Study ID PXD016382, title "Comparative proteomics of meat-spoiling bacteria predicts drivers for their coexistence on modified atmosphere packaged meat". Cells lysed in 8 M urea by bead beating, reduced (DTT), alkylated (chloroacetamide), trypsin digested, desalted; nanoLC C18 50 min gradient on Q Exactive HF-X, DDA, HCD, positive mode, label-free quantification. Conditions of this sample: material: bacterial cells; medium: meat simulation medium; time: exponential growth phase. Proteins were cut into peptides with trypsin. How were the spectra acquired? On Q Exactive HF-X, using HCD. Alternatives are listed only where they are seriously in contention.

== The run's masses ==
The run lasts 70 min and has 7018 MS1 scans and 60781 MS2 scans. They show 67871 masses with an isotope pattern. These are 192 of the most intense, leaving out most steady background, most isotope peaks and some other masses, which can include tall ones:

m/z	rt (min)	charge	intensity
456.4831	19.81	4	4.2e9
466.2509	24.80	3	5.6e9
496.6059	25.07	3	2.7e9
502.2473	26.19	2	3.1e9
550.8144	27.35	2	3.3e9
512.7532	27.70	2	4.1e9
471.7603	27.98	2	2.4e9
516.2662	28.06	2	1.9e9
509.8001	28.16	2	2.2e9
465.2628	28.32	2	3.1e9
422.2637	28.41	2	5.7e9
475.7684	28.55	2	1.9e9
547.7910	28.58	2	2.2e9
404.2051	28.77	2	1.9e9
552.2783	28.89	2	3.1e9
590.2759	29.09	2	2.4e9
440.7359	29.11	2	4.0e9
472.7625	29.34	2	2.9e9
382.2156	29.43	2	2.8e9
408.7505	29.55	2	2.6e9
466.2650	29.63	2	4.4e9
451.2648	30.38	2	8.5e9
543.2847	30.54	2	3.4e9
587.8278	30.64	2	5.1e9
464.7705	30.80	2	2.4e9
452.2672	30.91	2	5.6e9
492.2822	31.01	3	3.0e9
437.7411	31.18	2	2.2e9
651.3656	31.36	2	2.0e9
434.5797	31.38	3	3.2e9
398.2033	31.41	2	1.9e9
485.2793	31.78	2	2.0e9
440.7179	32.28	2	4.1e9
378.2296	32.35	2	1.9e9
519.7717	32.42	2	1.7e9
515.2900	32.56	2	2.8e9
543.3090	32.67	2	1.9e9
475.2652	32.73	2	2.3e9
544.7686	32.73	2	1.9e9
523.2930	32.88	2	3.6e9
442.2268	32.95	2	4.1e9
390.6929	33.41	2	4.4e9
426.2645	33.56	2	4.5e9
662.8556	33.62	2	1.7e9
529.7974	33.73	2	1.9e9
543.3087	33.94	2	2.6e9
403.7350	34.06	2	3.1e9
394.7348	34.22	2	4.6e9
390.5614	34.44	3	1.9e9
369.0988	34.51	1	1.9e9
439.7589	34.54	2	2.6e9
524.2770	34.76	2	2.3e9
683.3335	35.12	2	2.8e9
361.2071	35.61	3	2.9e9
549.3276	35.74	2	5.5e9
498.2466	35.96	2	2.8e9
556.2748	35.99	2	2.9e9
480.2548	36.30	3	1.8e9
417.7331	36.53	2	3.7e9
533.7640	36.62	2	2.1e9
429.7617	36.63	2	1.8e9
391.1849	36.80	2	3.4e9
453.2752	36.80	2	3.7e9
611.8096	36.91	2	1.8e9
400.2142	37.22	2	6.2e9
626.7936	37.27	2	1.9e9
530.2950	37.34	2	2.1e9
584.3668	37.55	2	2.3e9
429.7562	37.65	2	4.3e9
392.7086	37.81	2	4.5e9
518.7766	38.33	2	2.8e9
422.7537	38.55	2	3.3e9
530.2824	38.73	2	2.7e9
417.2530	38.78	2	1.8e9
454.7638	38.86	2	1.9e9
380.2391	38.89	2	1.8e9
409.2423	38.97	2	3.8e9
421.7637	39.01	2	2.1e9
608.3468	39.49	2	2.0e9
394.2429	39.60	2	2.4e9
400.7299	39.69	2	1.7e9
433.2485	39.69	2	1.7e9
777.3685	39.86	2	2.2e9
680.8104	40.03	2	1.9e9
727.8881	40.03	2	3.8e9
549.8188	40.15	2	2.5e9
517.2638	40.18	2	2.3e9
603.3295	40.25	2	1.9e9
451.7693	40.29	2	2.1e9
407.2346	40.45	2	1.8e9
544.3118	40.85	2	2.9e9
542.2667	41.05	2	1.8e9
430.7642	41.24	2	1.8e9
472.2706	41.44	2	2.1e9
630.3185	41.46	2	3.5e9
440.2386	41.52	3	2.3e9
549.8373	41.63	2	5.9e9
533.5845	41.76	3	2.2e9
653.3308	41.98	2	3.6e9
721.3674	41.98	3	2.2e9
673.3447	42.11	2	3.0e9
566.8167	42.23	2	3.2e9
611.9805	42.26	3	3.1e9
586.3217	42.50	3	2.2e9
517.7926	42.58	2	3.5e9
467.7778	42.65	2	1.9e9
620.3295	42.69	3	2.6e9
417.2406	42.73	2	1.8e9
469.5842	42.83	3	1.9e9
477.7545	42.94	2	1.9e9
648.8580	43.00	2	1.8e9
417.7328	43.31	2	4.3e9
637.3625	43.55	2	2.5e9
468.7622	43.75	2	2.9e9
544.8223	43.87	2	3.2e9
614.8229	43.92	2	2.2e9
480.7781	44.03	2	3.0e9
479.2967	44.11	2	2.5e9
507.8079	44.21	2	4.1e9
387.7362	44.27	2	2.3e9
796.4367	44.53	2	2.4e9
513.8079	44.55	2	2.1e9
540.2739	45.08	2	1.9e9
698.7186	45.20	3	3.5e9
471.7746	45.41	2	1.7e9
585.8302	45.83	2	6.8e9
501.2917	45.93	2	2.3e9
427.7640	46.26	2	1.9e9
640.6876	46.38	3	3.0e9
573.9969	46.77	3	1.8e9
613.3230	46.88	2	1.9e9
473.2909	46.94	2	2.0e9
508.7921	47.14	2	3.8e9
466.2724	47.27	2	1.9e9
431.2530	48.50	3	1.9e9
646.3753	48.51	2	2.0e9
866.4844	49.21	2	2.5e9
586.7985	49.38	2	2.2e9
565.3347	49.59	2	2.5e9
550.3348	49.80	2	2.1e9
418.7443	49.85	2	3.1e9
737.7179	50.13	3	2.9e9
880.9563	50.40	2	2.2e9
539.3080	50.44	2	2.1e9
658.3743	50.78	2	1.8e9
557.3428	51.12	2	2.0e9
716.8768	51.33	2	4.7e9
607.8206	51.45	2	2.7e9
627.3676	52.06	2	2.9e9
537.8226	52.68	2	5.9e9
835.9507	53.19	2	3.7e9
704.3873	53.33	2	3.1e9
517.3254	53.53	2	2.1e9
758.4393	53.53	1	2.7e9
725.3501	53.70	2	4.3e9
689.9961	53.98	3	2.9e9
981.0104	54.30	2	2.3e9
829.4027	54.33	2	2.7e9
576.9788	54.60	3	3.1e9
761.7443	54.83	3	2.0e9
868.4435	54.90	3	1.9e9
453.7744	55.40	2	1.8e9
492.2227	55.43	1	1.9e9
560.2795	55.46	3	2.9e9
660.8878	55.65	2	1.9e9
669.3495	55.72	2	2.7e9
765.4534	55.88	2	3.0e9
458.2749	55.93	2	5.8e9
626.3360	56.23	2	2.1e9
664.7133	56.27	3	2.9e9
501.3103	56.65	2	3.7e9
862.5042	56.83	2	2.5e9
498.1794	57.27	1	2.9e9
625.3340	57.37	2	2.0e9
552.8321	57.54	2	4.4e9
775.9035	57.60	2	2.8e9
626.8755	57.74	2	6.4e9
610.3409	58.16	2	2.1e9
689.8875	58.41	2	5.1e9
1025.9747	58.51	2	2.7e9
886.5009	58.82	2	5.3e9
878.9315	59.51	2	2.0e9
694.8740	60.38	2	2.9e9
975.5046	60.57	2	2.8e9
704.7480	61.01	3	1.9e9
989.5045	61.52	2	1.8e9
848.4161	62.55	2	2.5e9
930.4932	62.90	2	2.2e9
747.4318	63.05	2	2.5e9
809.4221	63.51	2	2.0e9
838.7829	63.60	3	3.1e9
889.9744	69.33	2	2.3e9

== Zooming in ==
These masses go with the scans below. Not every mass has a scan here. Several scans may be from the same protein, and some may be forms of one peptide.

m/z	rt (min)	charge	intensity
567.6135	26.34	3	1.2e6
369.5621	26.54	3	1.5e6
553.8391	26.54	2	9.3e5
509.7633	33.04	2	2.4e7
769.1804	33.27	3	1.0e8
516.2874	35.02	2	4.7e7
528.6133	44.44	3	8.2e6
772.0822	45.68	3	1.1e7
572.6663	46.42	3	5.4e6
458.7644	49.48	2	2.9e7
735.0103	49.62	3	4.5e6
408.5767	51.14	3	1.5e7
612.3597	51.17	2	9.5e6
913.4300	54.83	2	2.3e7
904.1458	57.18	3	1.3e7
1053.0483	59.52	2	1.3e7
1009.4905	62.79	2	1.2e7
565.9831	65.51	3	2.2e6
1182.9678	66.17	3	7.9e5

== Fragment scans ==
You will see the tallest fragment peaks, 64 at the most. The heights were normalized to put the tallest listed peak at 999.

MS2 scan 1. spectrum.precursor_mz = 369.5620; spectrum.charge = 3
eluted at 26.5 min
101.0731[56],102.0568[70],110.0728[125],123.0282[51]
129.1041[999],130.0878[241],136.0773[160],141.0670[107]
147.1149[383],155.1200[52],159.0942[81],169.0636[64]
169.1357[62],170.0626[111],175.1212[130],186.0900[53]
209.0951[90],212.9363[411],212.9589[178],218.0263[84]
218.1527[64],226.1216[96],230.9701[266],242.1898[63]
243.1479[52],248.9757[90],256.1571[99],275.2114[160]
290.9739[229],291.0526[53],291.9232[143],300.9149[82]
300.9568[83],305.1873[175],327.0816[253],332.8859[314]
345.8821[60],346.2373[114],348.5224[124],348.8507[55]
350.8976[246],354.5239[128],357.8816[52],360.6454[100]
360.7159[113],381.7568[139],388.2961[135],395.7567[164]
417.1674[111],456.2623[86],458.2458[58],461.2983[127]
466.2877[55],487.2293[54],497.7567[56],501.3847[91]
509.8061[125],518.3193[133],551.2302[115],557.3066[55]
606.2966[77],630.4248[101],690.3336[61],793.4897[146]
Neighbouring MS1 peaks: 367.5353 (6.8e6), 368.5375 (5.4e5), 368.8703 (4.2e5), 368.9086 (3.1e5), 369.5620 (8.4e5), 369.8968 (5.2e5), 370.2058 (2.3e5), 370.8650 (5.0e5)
Best hit: ANKYEIIKK
Confidence: 0.99
Source protein: GntR family transcriptional regulator (KIJ07_01765, A0ABS7V216)
Fragment annotation: y1-18 129.1041, y1 147.1149, y1-17 130.0878, Y immonium 136.0773, y2 275.2114, y6 793.4897, y3 388.2961, y8^2 518.3193, y7^2 461.2983, y8-17^2 509.8061, y5 630.4248, y4 501.3847, b5 606.2966, E immonium 102.0568, b2-17 169.0636, y8^3 345.8821, b2 186.0900

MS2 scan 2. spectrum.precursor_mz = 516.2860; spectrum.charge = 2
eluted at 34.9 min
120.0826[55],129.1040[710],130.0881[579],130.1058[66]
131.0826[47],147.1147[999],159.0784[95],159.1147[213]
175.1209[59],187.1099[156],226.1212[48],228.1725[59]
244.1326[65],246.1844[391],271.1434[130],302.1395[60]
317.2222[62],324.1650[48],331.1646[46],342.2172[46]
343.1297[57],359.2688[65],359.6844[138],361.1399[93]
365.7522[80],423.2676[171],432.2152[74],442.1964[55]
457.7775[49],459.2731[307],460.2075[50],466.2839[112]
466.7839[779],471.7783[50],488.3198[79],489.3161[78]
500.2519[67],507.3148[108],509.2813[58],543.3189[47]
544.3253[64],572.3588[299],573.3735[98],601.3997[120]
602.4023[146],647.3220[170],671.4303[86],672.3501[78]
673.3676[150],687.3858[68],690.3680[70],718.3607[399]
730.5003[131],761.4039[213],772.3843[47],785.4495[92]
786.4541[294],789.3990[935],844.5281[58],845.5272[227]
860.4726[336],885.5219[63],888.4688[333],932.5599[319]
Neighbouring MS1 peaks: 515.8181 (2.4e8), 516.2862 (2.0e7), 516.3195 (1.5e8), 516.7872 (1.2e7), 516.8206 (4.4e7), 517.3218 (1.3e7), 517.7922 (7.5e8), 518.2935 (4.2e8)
Best hit: TGSDVIGGAVR
Confidence: 0.90
Source protein: Bifunctional glycosyltransferase family 2 protein/CDP-glycerol:glycerophosphate glycerophosphotransferase (KII88_09650, A0AB35G1R0)
Fragment annotation: y5 459.2731, y6 572.3588, y8 786.4541, b2 159.0784, b4 361.1399, y7 671.4303, a5 432.2152, y1 175.1209, b4-18 343.1297, b5-18 442.1964, b5 460.2075, a2 131.0826
Looks chimeric with: VSDKIEIVK (2+, m/z 515.82): y1 147.1147, b2 187.1099, y2 246.1844, b3 302.1395, y3 359.2688, b5 543.3189, y5 601.3997, b7 785.4495, y7 844.5281

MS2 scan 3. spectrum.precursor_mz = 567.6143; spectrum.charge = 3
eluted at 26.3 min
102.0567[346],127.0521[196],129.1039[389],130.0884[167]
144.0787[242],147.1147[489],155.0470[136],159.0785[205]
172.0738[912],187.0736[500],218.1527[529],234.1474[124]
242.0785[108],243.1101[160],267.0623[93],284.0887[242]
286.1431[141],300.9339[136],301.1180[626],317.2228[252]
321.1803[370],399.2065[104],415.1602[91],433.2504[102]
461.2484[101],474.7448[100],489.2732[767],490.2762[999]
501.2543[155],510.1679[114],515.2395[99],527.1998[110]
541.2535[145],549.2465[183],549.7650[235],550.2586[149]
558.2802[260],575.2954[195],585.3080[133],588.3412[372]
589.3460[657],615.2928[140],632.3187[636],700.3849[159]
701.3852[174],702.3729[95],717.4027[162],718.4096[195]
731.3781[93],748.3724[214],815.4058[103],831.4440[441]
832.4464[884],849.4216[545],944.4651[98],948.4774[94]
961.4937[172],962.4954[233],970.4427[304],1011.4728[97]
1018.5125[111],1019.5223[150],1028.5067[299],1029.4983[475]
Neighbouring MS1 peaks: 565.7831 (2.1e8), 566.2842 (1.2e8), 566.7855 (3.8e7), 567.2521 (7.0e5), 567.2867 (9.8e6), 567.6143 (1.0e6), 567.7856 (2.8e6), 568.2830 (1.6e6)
Best hit: not identified

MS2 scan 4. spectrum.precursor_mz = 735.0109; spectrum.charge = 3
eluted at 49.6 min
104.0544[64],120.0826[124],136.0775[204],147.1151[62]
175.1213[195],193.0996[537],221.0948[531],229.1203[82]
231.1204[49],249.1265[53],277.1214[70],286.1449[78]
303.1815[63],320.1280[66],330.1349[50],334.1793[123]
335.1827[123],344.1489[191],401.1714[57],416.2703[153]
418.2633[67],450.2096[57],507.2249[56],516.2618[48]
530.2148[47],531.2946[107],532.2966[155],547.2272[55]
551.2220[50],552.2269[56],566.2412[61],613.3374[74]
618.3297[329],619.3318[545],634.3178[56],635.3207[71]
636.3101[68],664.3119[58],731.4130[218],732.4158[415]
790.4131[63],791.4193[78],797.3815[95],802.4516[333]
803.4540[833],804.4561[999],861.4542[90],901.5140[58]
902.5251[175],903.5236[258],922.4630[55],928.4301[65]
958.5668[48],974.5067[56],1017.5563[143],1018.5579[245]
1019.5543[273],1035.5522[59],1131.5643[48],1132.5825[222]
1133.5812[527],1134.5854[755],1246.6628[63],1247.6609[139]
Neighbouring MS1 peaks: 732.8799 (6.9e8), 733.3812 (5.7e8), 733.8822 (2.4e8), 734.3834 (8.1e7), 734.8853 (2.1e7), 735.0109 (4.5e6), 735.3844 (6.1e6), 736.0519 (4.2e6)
Best hit: KDQQLPTESDMMSDFSVSR with an M+2 precursor
Confidence: 0.50
Not ruled out: other (prob. 0.50)
Source protein: GntR family transcriptional regulator (KIJ07_01765, A0ABS7V216), if the peptide is right
Fragment annotation: y1 175.1213, F immonium 120.0826, y7 797.3815, b5 613.3374, y8 928.4301, M immonium 104.0544, b8-18 922.4630

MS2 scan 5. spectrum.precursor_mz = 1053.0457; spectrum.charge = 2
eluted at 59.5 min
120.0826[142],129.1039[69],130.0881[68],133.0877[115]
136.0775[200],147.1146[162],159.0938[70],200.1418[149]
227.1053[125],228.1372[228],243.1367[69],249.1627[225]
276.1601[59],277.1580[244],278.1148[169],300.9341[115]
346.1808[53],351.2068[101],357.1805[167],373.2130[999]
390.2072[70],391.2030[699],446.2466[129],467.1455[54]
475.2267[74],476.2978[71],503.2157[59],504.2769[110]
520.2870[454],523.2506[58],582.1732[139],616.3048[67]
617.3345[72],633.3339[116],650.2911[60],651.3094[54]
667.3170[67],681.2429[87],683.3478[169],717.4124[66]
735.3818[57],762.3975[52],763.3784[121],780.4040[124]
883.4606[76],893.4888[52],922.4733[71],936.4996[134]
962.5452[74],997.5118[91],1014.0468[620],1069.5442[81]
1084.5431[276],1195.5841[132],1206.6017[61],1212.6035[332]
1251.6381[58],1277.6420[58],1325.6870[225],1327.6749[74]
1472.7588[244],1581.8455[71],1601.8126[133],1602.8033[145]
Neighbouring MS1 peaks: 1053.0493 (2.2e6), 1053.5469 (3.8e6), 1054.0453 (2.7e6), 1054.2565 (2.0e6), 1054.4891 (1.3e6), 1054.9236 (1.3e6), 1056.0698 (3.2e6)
Best hit: IYNLEFIQSNSLYFPEK
Confidence: 0.99
Source protein: Bifunctional glycosyltransferase family 2 protein/CDP-glycerol:glycerophosphate glycerophosphotransferase (KII88_09650, A0AB35G1R0)
Fragment annotation: y3 373.2130, b3 391.2030, y4 520.2870, y10 1212.6035, y9 1084.5431, b2 277.1580, y12 1472.7588, NL internal 228.1372, y11 1325.6870, a2 249.1627, Y immonium 136.0775, YN internal 278.1148, y5 683.3478, NLE internal 357.1805, y1 147.1146, NL-28 internal 200.1418, y13 isotope 1602.8033, F immonium 120.0826, y13 1601.8126, y10-17 1195.5841, PE internal 227.1053, b6 780.4040, b6-17 763.3784, b5 633.3339, y8 997.5118, y7 883.4606, LEF internal 390.2072, y1-18 129.1039, LE internal 243.1367, y1-17 130.0881, b5-17 616.3048, y2 276.1601, b7 893.4888, b6-18 762.3975

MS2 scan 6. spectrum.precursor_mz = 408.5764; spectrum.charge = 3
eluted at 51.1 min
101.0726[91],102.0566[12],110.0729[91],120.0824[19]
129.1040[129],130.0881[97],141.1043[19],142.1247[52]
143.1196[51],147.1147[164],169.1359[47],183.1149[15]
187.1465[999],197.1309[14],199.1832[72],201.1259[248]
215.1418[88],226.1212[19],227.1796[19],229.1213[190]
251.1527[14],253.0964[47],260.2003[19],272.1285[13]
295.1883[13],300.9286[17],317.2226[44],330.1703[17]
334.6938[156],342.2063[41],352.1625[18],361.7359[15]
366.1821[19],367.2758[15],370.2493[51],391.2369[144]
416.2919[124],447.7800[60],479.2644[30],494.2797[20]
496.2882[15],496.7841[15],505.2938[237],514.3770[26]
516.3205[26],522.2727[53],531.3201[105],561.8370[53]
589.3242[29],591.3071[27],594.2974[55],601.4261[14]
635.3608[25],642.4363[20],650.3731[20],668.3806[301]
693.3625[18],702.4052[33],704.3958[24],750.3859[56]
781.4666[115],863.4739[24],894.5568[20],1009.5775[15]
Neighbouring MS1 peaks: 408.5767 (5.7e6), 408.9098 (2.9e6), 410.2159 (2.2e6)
Best hit: TIDLIHDVGLK
Confidence: 0.99
Source protein: GntR family transcriptional regulator (KIJ07_01765, A0ABS7V216)
Fragment annotation: a2 187.1465, y6 668.3806, ID-28 internal 201.1259, y9^2 505.2938, ID internal 229.1213, y1 147.1147, y6^2 334.6938, y7^2 391.2369, y1-18 129.1040, y4 416.2919, y7 781.4666, y5 531.3201, y1-17 130.0881, H immonium 110.0729, b2 215.1418, LI-28 internal 199.1832, y8^2 447.7800, y10^2 561.8370, HD internal 253.0964, y3 317.2226, IDL internal 342.2063, DLIH internal 479.2644, y8 894.5568, y6-18 650.3731, IHD internal 366.1821, y2 260.2003, LI internal 227.1796, b3 330.1703, y9 1009.5775, y9-17^2 496.7841, y9-18^2 496.2882, b2-18 197.1309, IH internal 251.1527, DVG internal 272.1285

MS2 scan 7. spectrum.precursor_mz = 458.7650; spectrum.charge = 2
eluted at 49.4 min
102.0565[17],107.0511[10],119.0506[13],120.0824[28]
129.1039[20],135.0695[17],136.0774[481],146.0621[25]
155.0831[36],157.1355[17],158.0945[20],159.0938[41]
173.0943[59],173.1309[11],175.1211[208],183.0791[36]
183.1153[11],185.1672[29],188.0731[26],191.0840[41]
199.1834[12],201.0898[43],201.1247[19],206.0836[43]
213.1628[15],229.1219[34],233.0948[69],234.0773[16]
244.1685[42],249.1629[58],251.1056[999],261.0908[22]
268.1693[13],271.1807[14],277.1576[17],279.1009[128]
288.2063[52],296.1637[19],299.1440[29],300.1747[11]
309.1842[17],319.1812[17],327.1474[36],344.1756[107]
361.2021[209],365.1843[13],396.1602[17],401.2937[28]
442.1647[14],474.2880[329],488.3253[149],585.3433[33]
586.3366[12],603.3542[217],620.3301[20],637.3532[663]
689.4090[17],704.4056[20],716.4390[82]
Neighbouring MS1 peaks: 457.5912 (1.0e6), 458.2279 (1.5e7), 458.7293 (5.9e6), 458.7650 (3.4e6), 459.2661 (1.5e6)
Best hit: EALDSLLR
Confidence: 0.99
Source protein: Bifunctional glycosyltransferase family 2 protein/CDP-glycerol:glycerophosphate glycerophosphotransferase (KII88_09650, A0AB35G1R0)
Fragment annotation: y5 603.3542, y1 175.1211, y4 488.3253, y6 716.4390, a2 173.0943, y2 288.2063, b2 201.0898, b2-18 183.0791, y5-18 585.3433, y3 401.2937, y1-17 158.0945, b3-18 296.1637, a1 102.0565, y2-17 271.1807

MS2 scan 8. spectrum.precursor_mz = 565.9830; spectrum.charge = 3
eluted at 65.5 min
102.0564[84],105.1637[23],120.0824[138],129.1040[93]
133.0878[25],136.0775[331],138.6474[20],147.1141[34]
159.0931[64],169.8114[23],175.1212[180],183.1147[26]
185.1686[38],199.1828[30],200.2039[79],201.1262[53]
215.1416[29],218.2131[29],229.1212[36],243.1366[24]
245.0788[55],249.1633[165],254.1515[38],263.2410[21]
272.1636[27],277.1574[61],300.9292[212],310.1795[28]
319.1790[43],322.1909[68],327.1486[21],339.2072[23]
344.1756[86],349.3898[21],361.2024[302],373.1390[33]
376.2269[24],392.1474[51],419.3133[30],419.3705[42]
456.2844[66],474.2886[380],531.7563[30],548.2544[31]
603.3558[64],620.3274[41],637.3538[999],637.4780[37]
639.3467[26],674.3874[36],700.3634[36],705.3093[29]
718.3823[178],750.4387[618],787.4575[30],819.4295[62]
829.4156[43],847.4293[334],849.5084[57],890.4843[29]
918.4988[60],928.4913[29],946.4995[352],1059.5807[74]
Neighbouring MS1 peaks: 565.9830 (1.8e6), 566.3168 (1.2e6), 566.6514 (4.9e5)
Best hit: KIDVFDEVIYLWR
Confidence: 0.99
Source protein: Bifunctional glycosyltransferase family 2 protein/CDP-glycerol:glycerophosphate glycerophosphotransferase (KII88_09650, A0AB35G1R0)
Fragment annotation: y4 637.3538, y5 750.4387, y3 474.2886, b8 946.4995, b7 847.4293, Y immonium 136.0775, y2 361.2024, y1 175.1212, b6 718.3823, IY-28 internal 249.1633, F immonium 120.0824, y2-17 344.1756, E immonium 102.0564, b9 1059.5807, b4 456.2844, b5 603.3558, W immonium 159.0931, a7 819.4295, IY internal 277.1574, a8 918.4988, y6 849.5084, DE internal 245.0788, ID-28 internal 201.1262, FDE internal 392.1474, b7-18 829.4156, y4^2 319.1790, y4-17 620.3274, ID internal 229.1212, b8-18 928.4913, VIY internal 376.2269, b3-18 339.2072

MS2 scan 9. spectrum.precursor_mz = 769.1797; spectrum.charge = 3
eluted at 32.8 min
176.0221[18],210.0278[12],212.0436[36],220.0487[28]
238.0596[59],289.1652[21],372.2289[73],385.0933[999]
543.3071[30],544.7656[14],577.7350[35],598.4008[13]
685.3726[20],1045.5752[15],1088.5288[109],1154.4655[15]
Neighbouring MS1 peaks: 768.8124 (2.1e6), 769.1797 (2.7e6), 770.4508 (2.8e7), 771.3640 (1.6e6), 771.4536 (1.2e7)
Best hit: unknown

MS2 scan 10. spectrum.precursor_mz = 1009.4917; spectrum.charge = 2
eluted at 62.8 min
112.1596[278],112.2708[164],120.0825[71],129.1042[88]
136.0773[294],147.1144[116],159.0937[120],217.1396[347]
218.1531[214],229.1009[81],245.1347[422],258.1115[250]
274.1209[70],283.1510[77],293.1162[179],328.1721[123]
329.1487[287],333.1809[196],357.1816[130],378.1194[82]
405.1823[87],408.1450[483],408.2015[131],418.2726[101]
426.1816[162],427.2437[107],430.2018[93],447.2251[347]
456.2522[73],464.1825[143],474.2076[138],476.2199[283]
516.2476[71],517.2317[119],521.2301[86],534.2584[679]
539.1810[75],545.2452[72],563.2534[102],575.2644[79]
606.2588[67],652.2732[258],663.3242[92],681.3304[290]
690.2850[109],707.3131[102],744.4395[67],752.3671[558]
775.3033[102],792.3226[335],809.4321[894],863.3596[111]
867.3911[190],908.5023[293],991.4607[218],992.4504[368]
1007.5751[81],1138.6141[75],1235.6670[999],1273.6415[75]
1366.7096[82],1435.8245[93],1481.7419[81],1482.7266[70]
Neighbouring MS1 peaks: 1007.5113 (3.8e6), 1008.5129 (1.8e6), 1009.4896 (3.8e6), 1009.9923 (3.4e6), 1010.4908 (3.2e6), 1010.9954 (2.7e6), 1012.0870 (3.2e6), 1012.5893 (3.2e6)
Best hit: MLYEDMPMVVPMYSLAK
Confidence: 0.99
Source protein: Bifunctional glycosyltransferase family 2 protein/CDP-glycerol:glycerophosphate glycerophosphotransferase (KII88_09650, A0AB35G1R0)
Fragment annotation: y11 1235.6670, y7 809.4321, YED internal 408.1450, b2 245.1347, a2 217.1396, Y immonium 136.0773, y8 908.5023, b5 652.2732, y2 218.1531, b3 408.2015, PMV internal 328.1721, y1 147.1144, PMVV internal 427.2437, y4 418.2726, PMYSLA internal 663.3242, y1-18 129.1042, LYED internal 521.2301, y12 1366.7096, y13 1481.7419, y9 1007.5751, y10 1138.6141

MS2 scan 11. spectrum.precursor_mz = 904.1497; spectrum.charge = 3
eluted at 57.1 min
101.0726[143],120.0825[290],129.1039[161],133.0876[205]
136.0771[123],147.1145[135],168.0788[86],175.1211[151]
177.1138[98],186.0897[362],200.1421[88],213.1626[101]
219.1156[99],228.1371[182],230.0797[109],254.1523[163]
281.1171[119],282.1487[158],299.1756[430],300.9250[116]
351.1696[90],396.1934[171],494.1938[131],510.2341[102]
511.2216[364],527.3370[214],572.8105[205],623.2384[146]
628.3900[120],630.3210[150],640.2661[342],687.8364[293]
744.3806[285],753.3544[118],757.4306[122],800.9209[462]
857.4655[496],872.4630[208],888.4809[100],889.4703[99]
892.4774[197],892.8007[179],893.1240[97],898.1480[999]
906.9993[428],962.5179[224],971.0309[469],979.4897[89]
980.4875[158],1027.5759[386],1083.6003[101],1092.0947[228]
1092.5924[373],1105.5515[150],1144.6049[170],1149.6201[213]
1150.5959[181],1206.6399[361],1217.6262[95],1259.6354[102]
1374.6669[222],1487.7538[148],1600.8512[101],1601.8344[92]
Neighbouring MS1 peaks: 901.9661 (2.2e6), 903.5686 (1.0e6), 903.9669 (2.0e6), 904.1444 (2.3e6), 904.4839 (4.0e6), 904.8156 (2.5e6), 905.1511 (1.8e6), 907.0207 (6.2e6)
Best hit: QGINDELQVILIDDGSKDETPAIAR
Confidence: 0.99
Source protein: a variant or close relative of Bifunctional glycosyltransferase family 2 protein/CDP-glycerol:glycerophosphate glycerophosphotransferase (KII88_09650, A0AB35G1R0)
Fragment annotation: prec-18^3 898.1480, y16^2 857.4655, y18^2 971.0309, y15^2 800.9209, b3 299.1756, y17^2 906.9993, y19^2 1027.5759, b10-18 1092.5924, b5-17 511.2216, b2 186.0897, y22^2 1206.6399, b6-17 640.2661, y13^2 687.8364, y14^2 744.3806, y20^2 1092.0947, y18-17^2 962.5179, y13 1374.6669, y5 527.3370, y21^2 1149.6201, y8 872.4630, y11^2 572.8105, IN internal 228.1371, b4-17 396.1934, y11 1144.6049, b9-17 980.4875, b3-17 282.1487, y1 175.1211, y12^2 630.3210, y14 1487.7538, a1 101.0726, y7 757.4306, y6 628.3900, b7-17 753.3544, ND internal 230.0797, b5-18 510.2341, y12 1259.6354, VI internal 213.1626, y15 1600.8512, b9-18 979.4897, IN-28 internal 200.1421, b2-18 168.0788

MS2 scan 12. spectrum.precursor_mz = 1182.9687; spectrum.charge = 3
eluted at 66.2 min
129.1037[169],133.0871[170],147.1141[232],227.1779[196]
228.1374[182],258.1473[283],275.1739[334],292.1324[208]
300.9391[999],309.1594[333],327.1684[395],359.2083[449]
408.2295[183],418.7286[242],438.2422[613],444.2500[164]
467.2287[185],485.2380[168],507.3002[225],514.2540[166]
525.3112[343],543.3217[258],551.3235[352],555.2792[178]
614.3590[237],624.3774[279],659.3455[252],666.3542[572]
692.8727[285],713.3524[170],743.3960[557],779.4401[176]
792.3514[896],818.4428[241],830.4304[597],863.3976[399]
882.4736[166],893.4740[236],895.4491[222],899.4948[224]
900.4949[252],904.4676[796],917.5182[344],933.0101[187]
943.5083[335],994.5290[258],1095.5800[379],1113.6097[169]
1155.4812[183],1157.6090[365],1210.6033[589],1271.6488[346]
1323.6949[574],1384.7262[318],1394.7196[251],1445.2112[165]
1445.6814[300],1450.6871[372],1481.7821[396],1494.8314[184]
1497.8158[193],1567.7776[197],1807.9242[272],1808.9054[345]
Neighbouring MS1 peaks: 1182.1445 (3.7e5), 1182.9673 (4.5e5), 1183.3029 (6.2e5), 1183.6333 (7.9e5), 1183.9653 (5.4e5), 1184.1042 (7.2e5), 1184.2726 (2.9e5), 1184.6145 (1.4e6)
Best hit: TALTNLMGQNLGGLIIEPTQSALDTTNIDLYQK
Confidence: 0.99
Source protein: GntR family transcriptional regulator (KIJ07_01765, A0ABS7V216)
Fragment annotation: y16^2 904.4676, y3 438.2422, y10 1210.6033, y11 1323.6949, y5 666.3542, y13 1481.7821, PTQ internal 327.1684, y9 1095.5800, b11 1157.6090, y4 551.3235, b13 1271.6488, y2 275.1739, PTQ-18 internal 309.1594, b14 1384.7262, y2-17 258.1473, y16 1807.9242, y8 994.5290, y12 1394.7196, b6 614.3590, y7 893.4740, y1 147.1141, y16-18^2 895.4491, b15 1497.8158, LGG internal 228.1374, y6 779.4401, y1-18 129.1037, PTQSA internal 485.2380

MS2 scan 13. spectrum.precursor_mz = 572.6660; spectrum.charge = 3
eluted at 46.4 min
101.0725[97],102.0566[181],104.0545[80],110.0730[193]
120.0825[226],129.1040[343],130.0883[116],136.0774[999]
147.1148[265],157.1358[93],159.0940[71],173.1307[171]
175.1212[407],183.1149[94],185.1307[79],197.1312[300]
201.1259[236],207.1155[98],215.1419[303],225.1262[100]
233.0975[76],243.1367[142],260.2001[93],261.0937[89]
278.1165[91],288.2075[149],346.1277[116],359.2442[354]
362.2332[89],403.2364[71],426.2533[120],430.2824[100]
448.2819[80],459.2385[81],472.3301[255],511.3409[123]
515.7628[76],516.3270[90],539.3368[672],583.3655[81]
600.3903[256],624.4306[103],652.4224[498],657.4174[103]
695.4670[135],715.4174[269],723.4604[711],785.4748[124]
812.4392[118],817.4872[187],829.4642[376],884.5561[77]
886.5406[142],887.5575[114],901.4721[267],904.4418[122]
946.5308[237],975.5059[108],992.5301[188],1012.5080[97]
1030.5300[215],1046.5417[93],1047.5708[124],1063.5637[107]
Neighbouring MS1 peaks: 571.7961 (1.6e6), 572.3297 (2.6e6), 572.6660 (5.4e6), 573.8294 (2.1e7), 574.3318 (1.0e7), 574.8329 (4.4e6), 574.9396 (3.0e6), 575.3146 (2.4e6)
Best hit: RPTAIIAYNDQLAIR with an M+1 precursor
Confidence: 0.99
Source protein: GntR family transcriptional regulator (KIJ07_01765, A0ABS7V216)
Fragment annotation: Y immonium 136.0774, b7 723.4604, b5 539.3368, b6 652.4224, y1 175.1212, y7 829.4642, y3 359.2442, y6 715.4174, y5 600.3903, y4 472.3301, y8 992.5301, y2 288.2075, a7 695.4670, a5 511.3409, b4 426.2533, y7-17 812.4392, y8-17 975.5059, y9 1063.5637, a6 624.4306, Q immonium 101.0725, AI-28 internal 157.1358, y9-17 1046.5417, YN internal 278.1165, b7^2 362.2332, y5-17 583.3655, AI internal 185.1307

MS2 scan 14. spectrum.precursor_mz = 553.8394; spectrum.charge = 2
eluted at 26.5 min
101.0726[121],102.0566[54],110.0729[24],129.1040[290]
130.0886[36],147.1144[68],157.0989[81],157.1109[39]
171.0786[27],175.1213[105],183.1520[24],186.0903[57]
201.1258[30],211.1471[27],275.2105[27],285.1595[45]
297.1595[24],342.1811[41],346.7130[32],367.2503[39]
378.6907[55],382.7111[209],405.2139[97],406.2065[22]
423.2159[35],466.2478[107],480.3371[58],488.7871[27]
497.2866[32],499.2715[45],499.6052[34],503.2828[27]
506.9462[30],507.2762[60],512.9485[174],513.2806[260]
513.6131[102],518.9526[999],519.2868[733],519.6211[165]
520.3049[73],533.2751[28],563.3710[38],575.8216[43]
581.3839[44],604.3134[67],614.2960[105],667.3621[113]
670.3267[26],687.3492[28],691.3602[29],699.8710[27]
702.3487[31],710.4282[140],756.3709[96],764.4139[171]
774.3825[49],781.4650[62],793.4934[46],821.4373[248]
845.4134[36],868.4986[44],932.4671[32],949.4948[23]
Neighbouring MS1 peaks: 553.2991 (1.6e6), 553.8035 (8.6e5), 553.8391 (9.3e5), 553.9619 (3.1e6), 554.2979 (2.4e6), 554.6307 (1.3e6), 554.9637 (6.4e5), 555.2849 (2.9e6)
The same neutral mass as scan 1, at another charge and at about the same time. The peaks in common include that scan's b2, y1, y2 and y6.
Best hit: ANKYEIIKK
Confidence: 0.90
Source protein: GntR family transcriptional regulator (KIJ07_01765, A0ABS7V216)
Fragment annotation: y1 147.1144, b2 186.0903, E immonium 102.0566, y6 793.4934, y1-17 130.0886, b6-17 702.3487, y2 275.2105, b3-17 297.1595

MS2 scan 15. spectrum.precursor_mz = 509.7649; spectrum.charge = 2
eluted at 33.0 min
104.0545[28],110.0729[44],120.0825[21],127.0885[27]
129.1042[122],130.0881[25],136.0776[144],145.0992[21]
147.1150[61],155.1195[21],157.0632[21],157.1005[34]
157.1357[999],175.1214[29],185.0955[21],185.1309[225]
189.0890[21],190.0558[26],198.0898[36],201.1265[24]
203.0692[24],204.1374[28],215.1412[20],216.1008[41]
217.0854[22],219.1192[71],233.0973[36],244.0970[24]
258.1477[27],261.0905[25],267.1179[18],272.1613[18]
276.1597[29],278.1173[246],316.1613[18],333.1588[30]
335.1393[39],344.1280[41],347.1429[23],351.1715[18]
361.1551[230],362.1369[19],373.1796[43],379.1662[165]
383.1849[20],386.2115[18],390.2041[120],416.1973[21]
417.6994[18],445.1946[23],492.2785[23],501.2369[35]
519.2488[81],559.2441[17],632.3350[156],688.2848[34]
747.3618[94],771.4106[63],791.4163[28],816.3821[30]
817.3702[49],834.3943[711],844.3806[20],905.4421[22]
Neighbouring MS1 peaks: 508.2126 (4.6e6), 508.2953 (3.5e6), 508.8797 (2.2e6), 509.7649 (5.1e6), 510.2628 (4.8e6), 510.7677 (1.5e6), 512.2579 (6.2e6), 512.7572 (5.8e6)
Best hit: AISDLENEK
Confidence: 0.99
Source protein: GntR family transcriptional regulator (KIJ07_01765, A0ABS7V216)
Fragment annotation: a2 157.1357, y7 834.3943, b2 185.1309, y5 632.3350, y1-18 129.1042, y3 390.2041, y6 747.3618, y4 519.2488, y1 147.1150, y7-17 817.3702, y3-17 373.1796, EN-28 internal 216.1008, y4-18 501.2369, y7-18 816.3821, y2 276.1597, y2-18 258.1477, y1-17 130.0881, SD internal 203.0692, EN internal 244.0970, IS internal 201.1265, b3 272.1613, y7^2 417.6994

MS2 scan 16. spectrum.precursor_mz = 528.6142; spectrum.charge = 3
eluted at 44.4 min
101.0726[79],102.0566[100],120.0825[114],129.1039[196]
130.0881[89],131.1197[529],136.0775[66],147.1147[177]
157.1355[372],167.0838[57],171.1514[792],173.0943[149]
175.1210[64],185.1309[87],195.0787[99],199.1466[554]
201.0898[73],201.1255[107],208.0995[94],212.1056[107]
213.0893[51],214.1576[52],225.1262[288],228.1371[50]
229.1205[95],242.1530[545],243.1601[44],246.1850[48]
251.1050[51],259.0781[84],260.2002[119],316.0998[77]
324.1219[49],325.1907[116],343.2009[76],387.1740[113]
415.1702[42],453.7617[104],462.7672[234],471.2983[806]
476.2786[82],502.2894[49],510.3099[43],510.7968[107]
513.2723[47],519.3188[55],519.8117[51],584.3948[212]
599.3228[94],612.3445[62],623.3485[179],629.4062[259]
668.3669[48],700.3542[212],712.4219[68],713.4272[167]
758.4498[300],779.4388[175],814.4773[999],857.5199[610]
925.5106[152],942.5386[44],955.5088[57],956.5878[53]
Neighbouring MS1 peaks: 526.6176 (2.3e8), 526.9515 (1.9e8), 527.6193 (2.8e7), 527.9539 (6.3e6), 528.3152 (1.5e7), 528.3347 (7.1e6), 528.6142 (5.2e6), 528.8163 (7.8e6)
Compared with scan 15, the neutral mass is about 565.31 Da heavier. Recurring here: that scan's b2. Shifted by that mass, divided by the ion's charge: scan 15's y1 to 712.4219 (y5 here), y3 to 955.5088 (y7 here), y7^2 to 700.3542 (y11^2 here).
Best hit: AISDLENEKFVYR
Confidence: 0.90
Source protein: GntR family transcriptional regulator (KIJ07_01765, A0ABS7V216)
Fragment annotation: a2 157.1355, y11^2 700.3542, F immonium 120.0825, E immonium 102.0566, y9^2 599.3228, b2 185.1309, y5 712.4219, Y immonium 136.0775, y1 175.1210, y7 955.5088

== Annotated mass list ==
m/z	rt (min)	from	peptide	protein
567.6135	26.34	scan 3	unlabelled	-
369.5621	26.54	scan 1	ANKYEIIKK	GntR family transcriptional regulator (A0ABS7V216)
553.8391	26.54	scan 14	ANKYEIIKK	GntR family transcriptional regulator (A0ABS7V216)
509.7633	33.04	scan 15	AISDLENEK	GntR family transcriptional regulator (A0ABS7V216)
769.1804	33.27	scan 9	unlabelled	-
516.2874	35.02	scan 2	TGSDVIGGAVR	Bifunctional glycosyltransferase family 2 protein/CDP-glycerol:glycerophosphate glycerophosphotransferase (A0AB35G1R0)
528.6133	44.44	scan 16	AISDLENEKFVYR	GntR family transcriptional regulator (A0ABS7V216)
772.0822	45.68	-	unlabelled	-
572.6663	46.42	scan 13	RPTAIIAYNDQLAIR with an M+1 precursor	GntR family transcriptional regulator (A0ABS7V216)
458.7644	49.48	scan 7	EALDSLLR	Bifunctional glycosyltransferase family 2 protein/CDP-glycerol:glycerophosphate glycerophosphotransferase (A0AB35G1R0)
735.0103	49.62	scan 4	KDQQLPTESDMMSDFSVSR with an M+2 precursor (uncertain)	GntR family transcriptional regulator (A0ABS7V216), if the peptide is right
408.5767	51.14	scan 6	TIDLIHDVGLK	GntR family transcriptional regulator (A0ABS7V216)
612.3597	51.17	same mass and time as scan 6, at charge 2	TIDLIHDVGLK	GntR family transcriptional regulator (A0ABS7V216)
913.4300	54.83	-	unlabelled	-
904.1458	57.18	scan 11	QGINDELQVILIDDGSKDETPAIAR	a variant or close relative of Bifunctional glycosyltransferase family 2 protein/CDP-glycerol:glycerophosphate glycerophosphotransferase (A0AB35G1R0)
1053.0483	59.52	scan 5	IYNLEFIQSNSLYFPEK	Bifunctional glycosyltransferase family 2 protein/CDP-glycerol:glycerophosphate glycerophosphotransferase (A0AB35G1R0)
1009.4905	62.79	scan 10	MLYEDMPMVVPMYSLAK	Bifunctional glycosyltransferase family 2 protein/CDP-glycerol:glycerophosphate glycerophosphotransferase (A0AB35G1R0)
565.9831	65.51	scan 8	KIDVFDEVIYLWR	Bifunctional glycosyltransferase family 2 protein/CDP-glycerol:glycerophosphate glycerophosphotransferase (A0AB35G1R0)
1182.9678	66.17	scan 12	TALTNLMGQNLGGLIIEPTQSALDTTNIDLYQK	GntR family transcriptional regulator (A0ABS7V216)

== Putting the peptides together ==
- Scans 1, 6, 12, 13, 14, 15 and 16: 6 peptides of GntR family transcriptional regulator (KIJ07_01765, A0ABS7V216). These scans cover residues 2-10, 47-59, 127-159 and 265-290 of its 359 residues. Scan 4 may belong here too.
- Scans 2, 5, 7, 8, 10 and 11: 6 peptides of Bifunctional glycosyltransferase family 2 protein/CDP-glycerol:glycerophosphate glycerophosphotransferase (KII88_09650, A0AB35G1R0) or of its close relatives.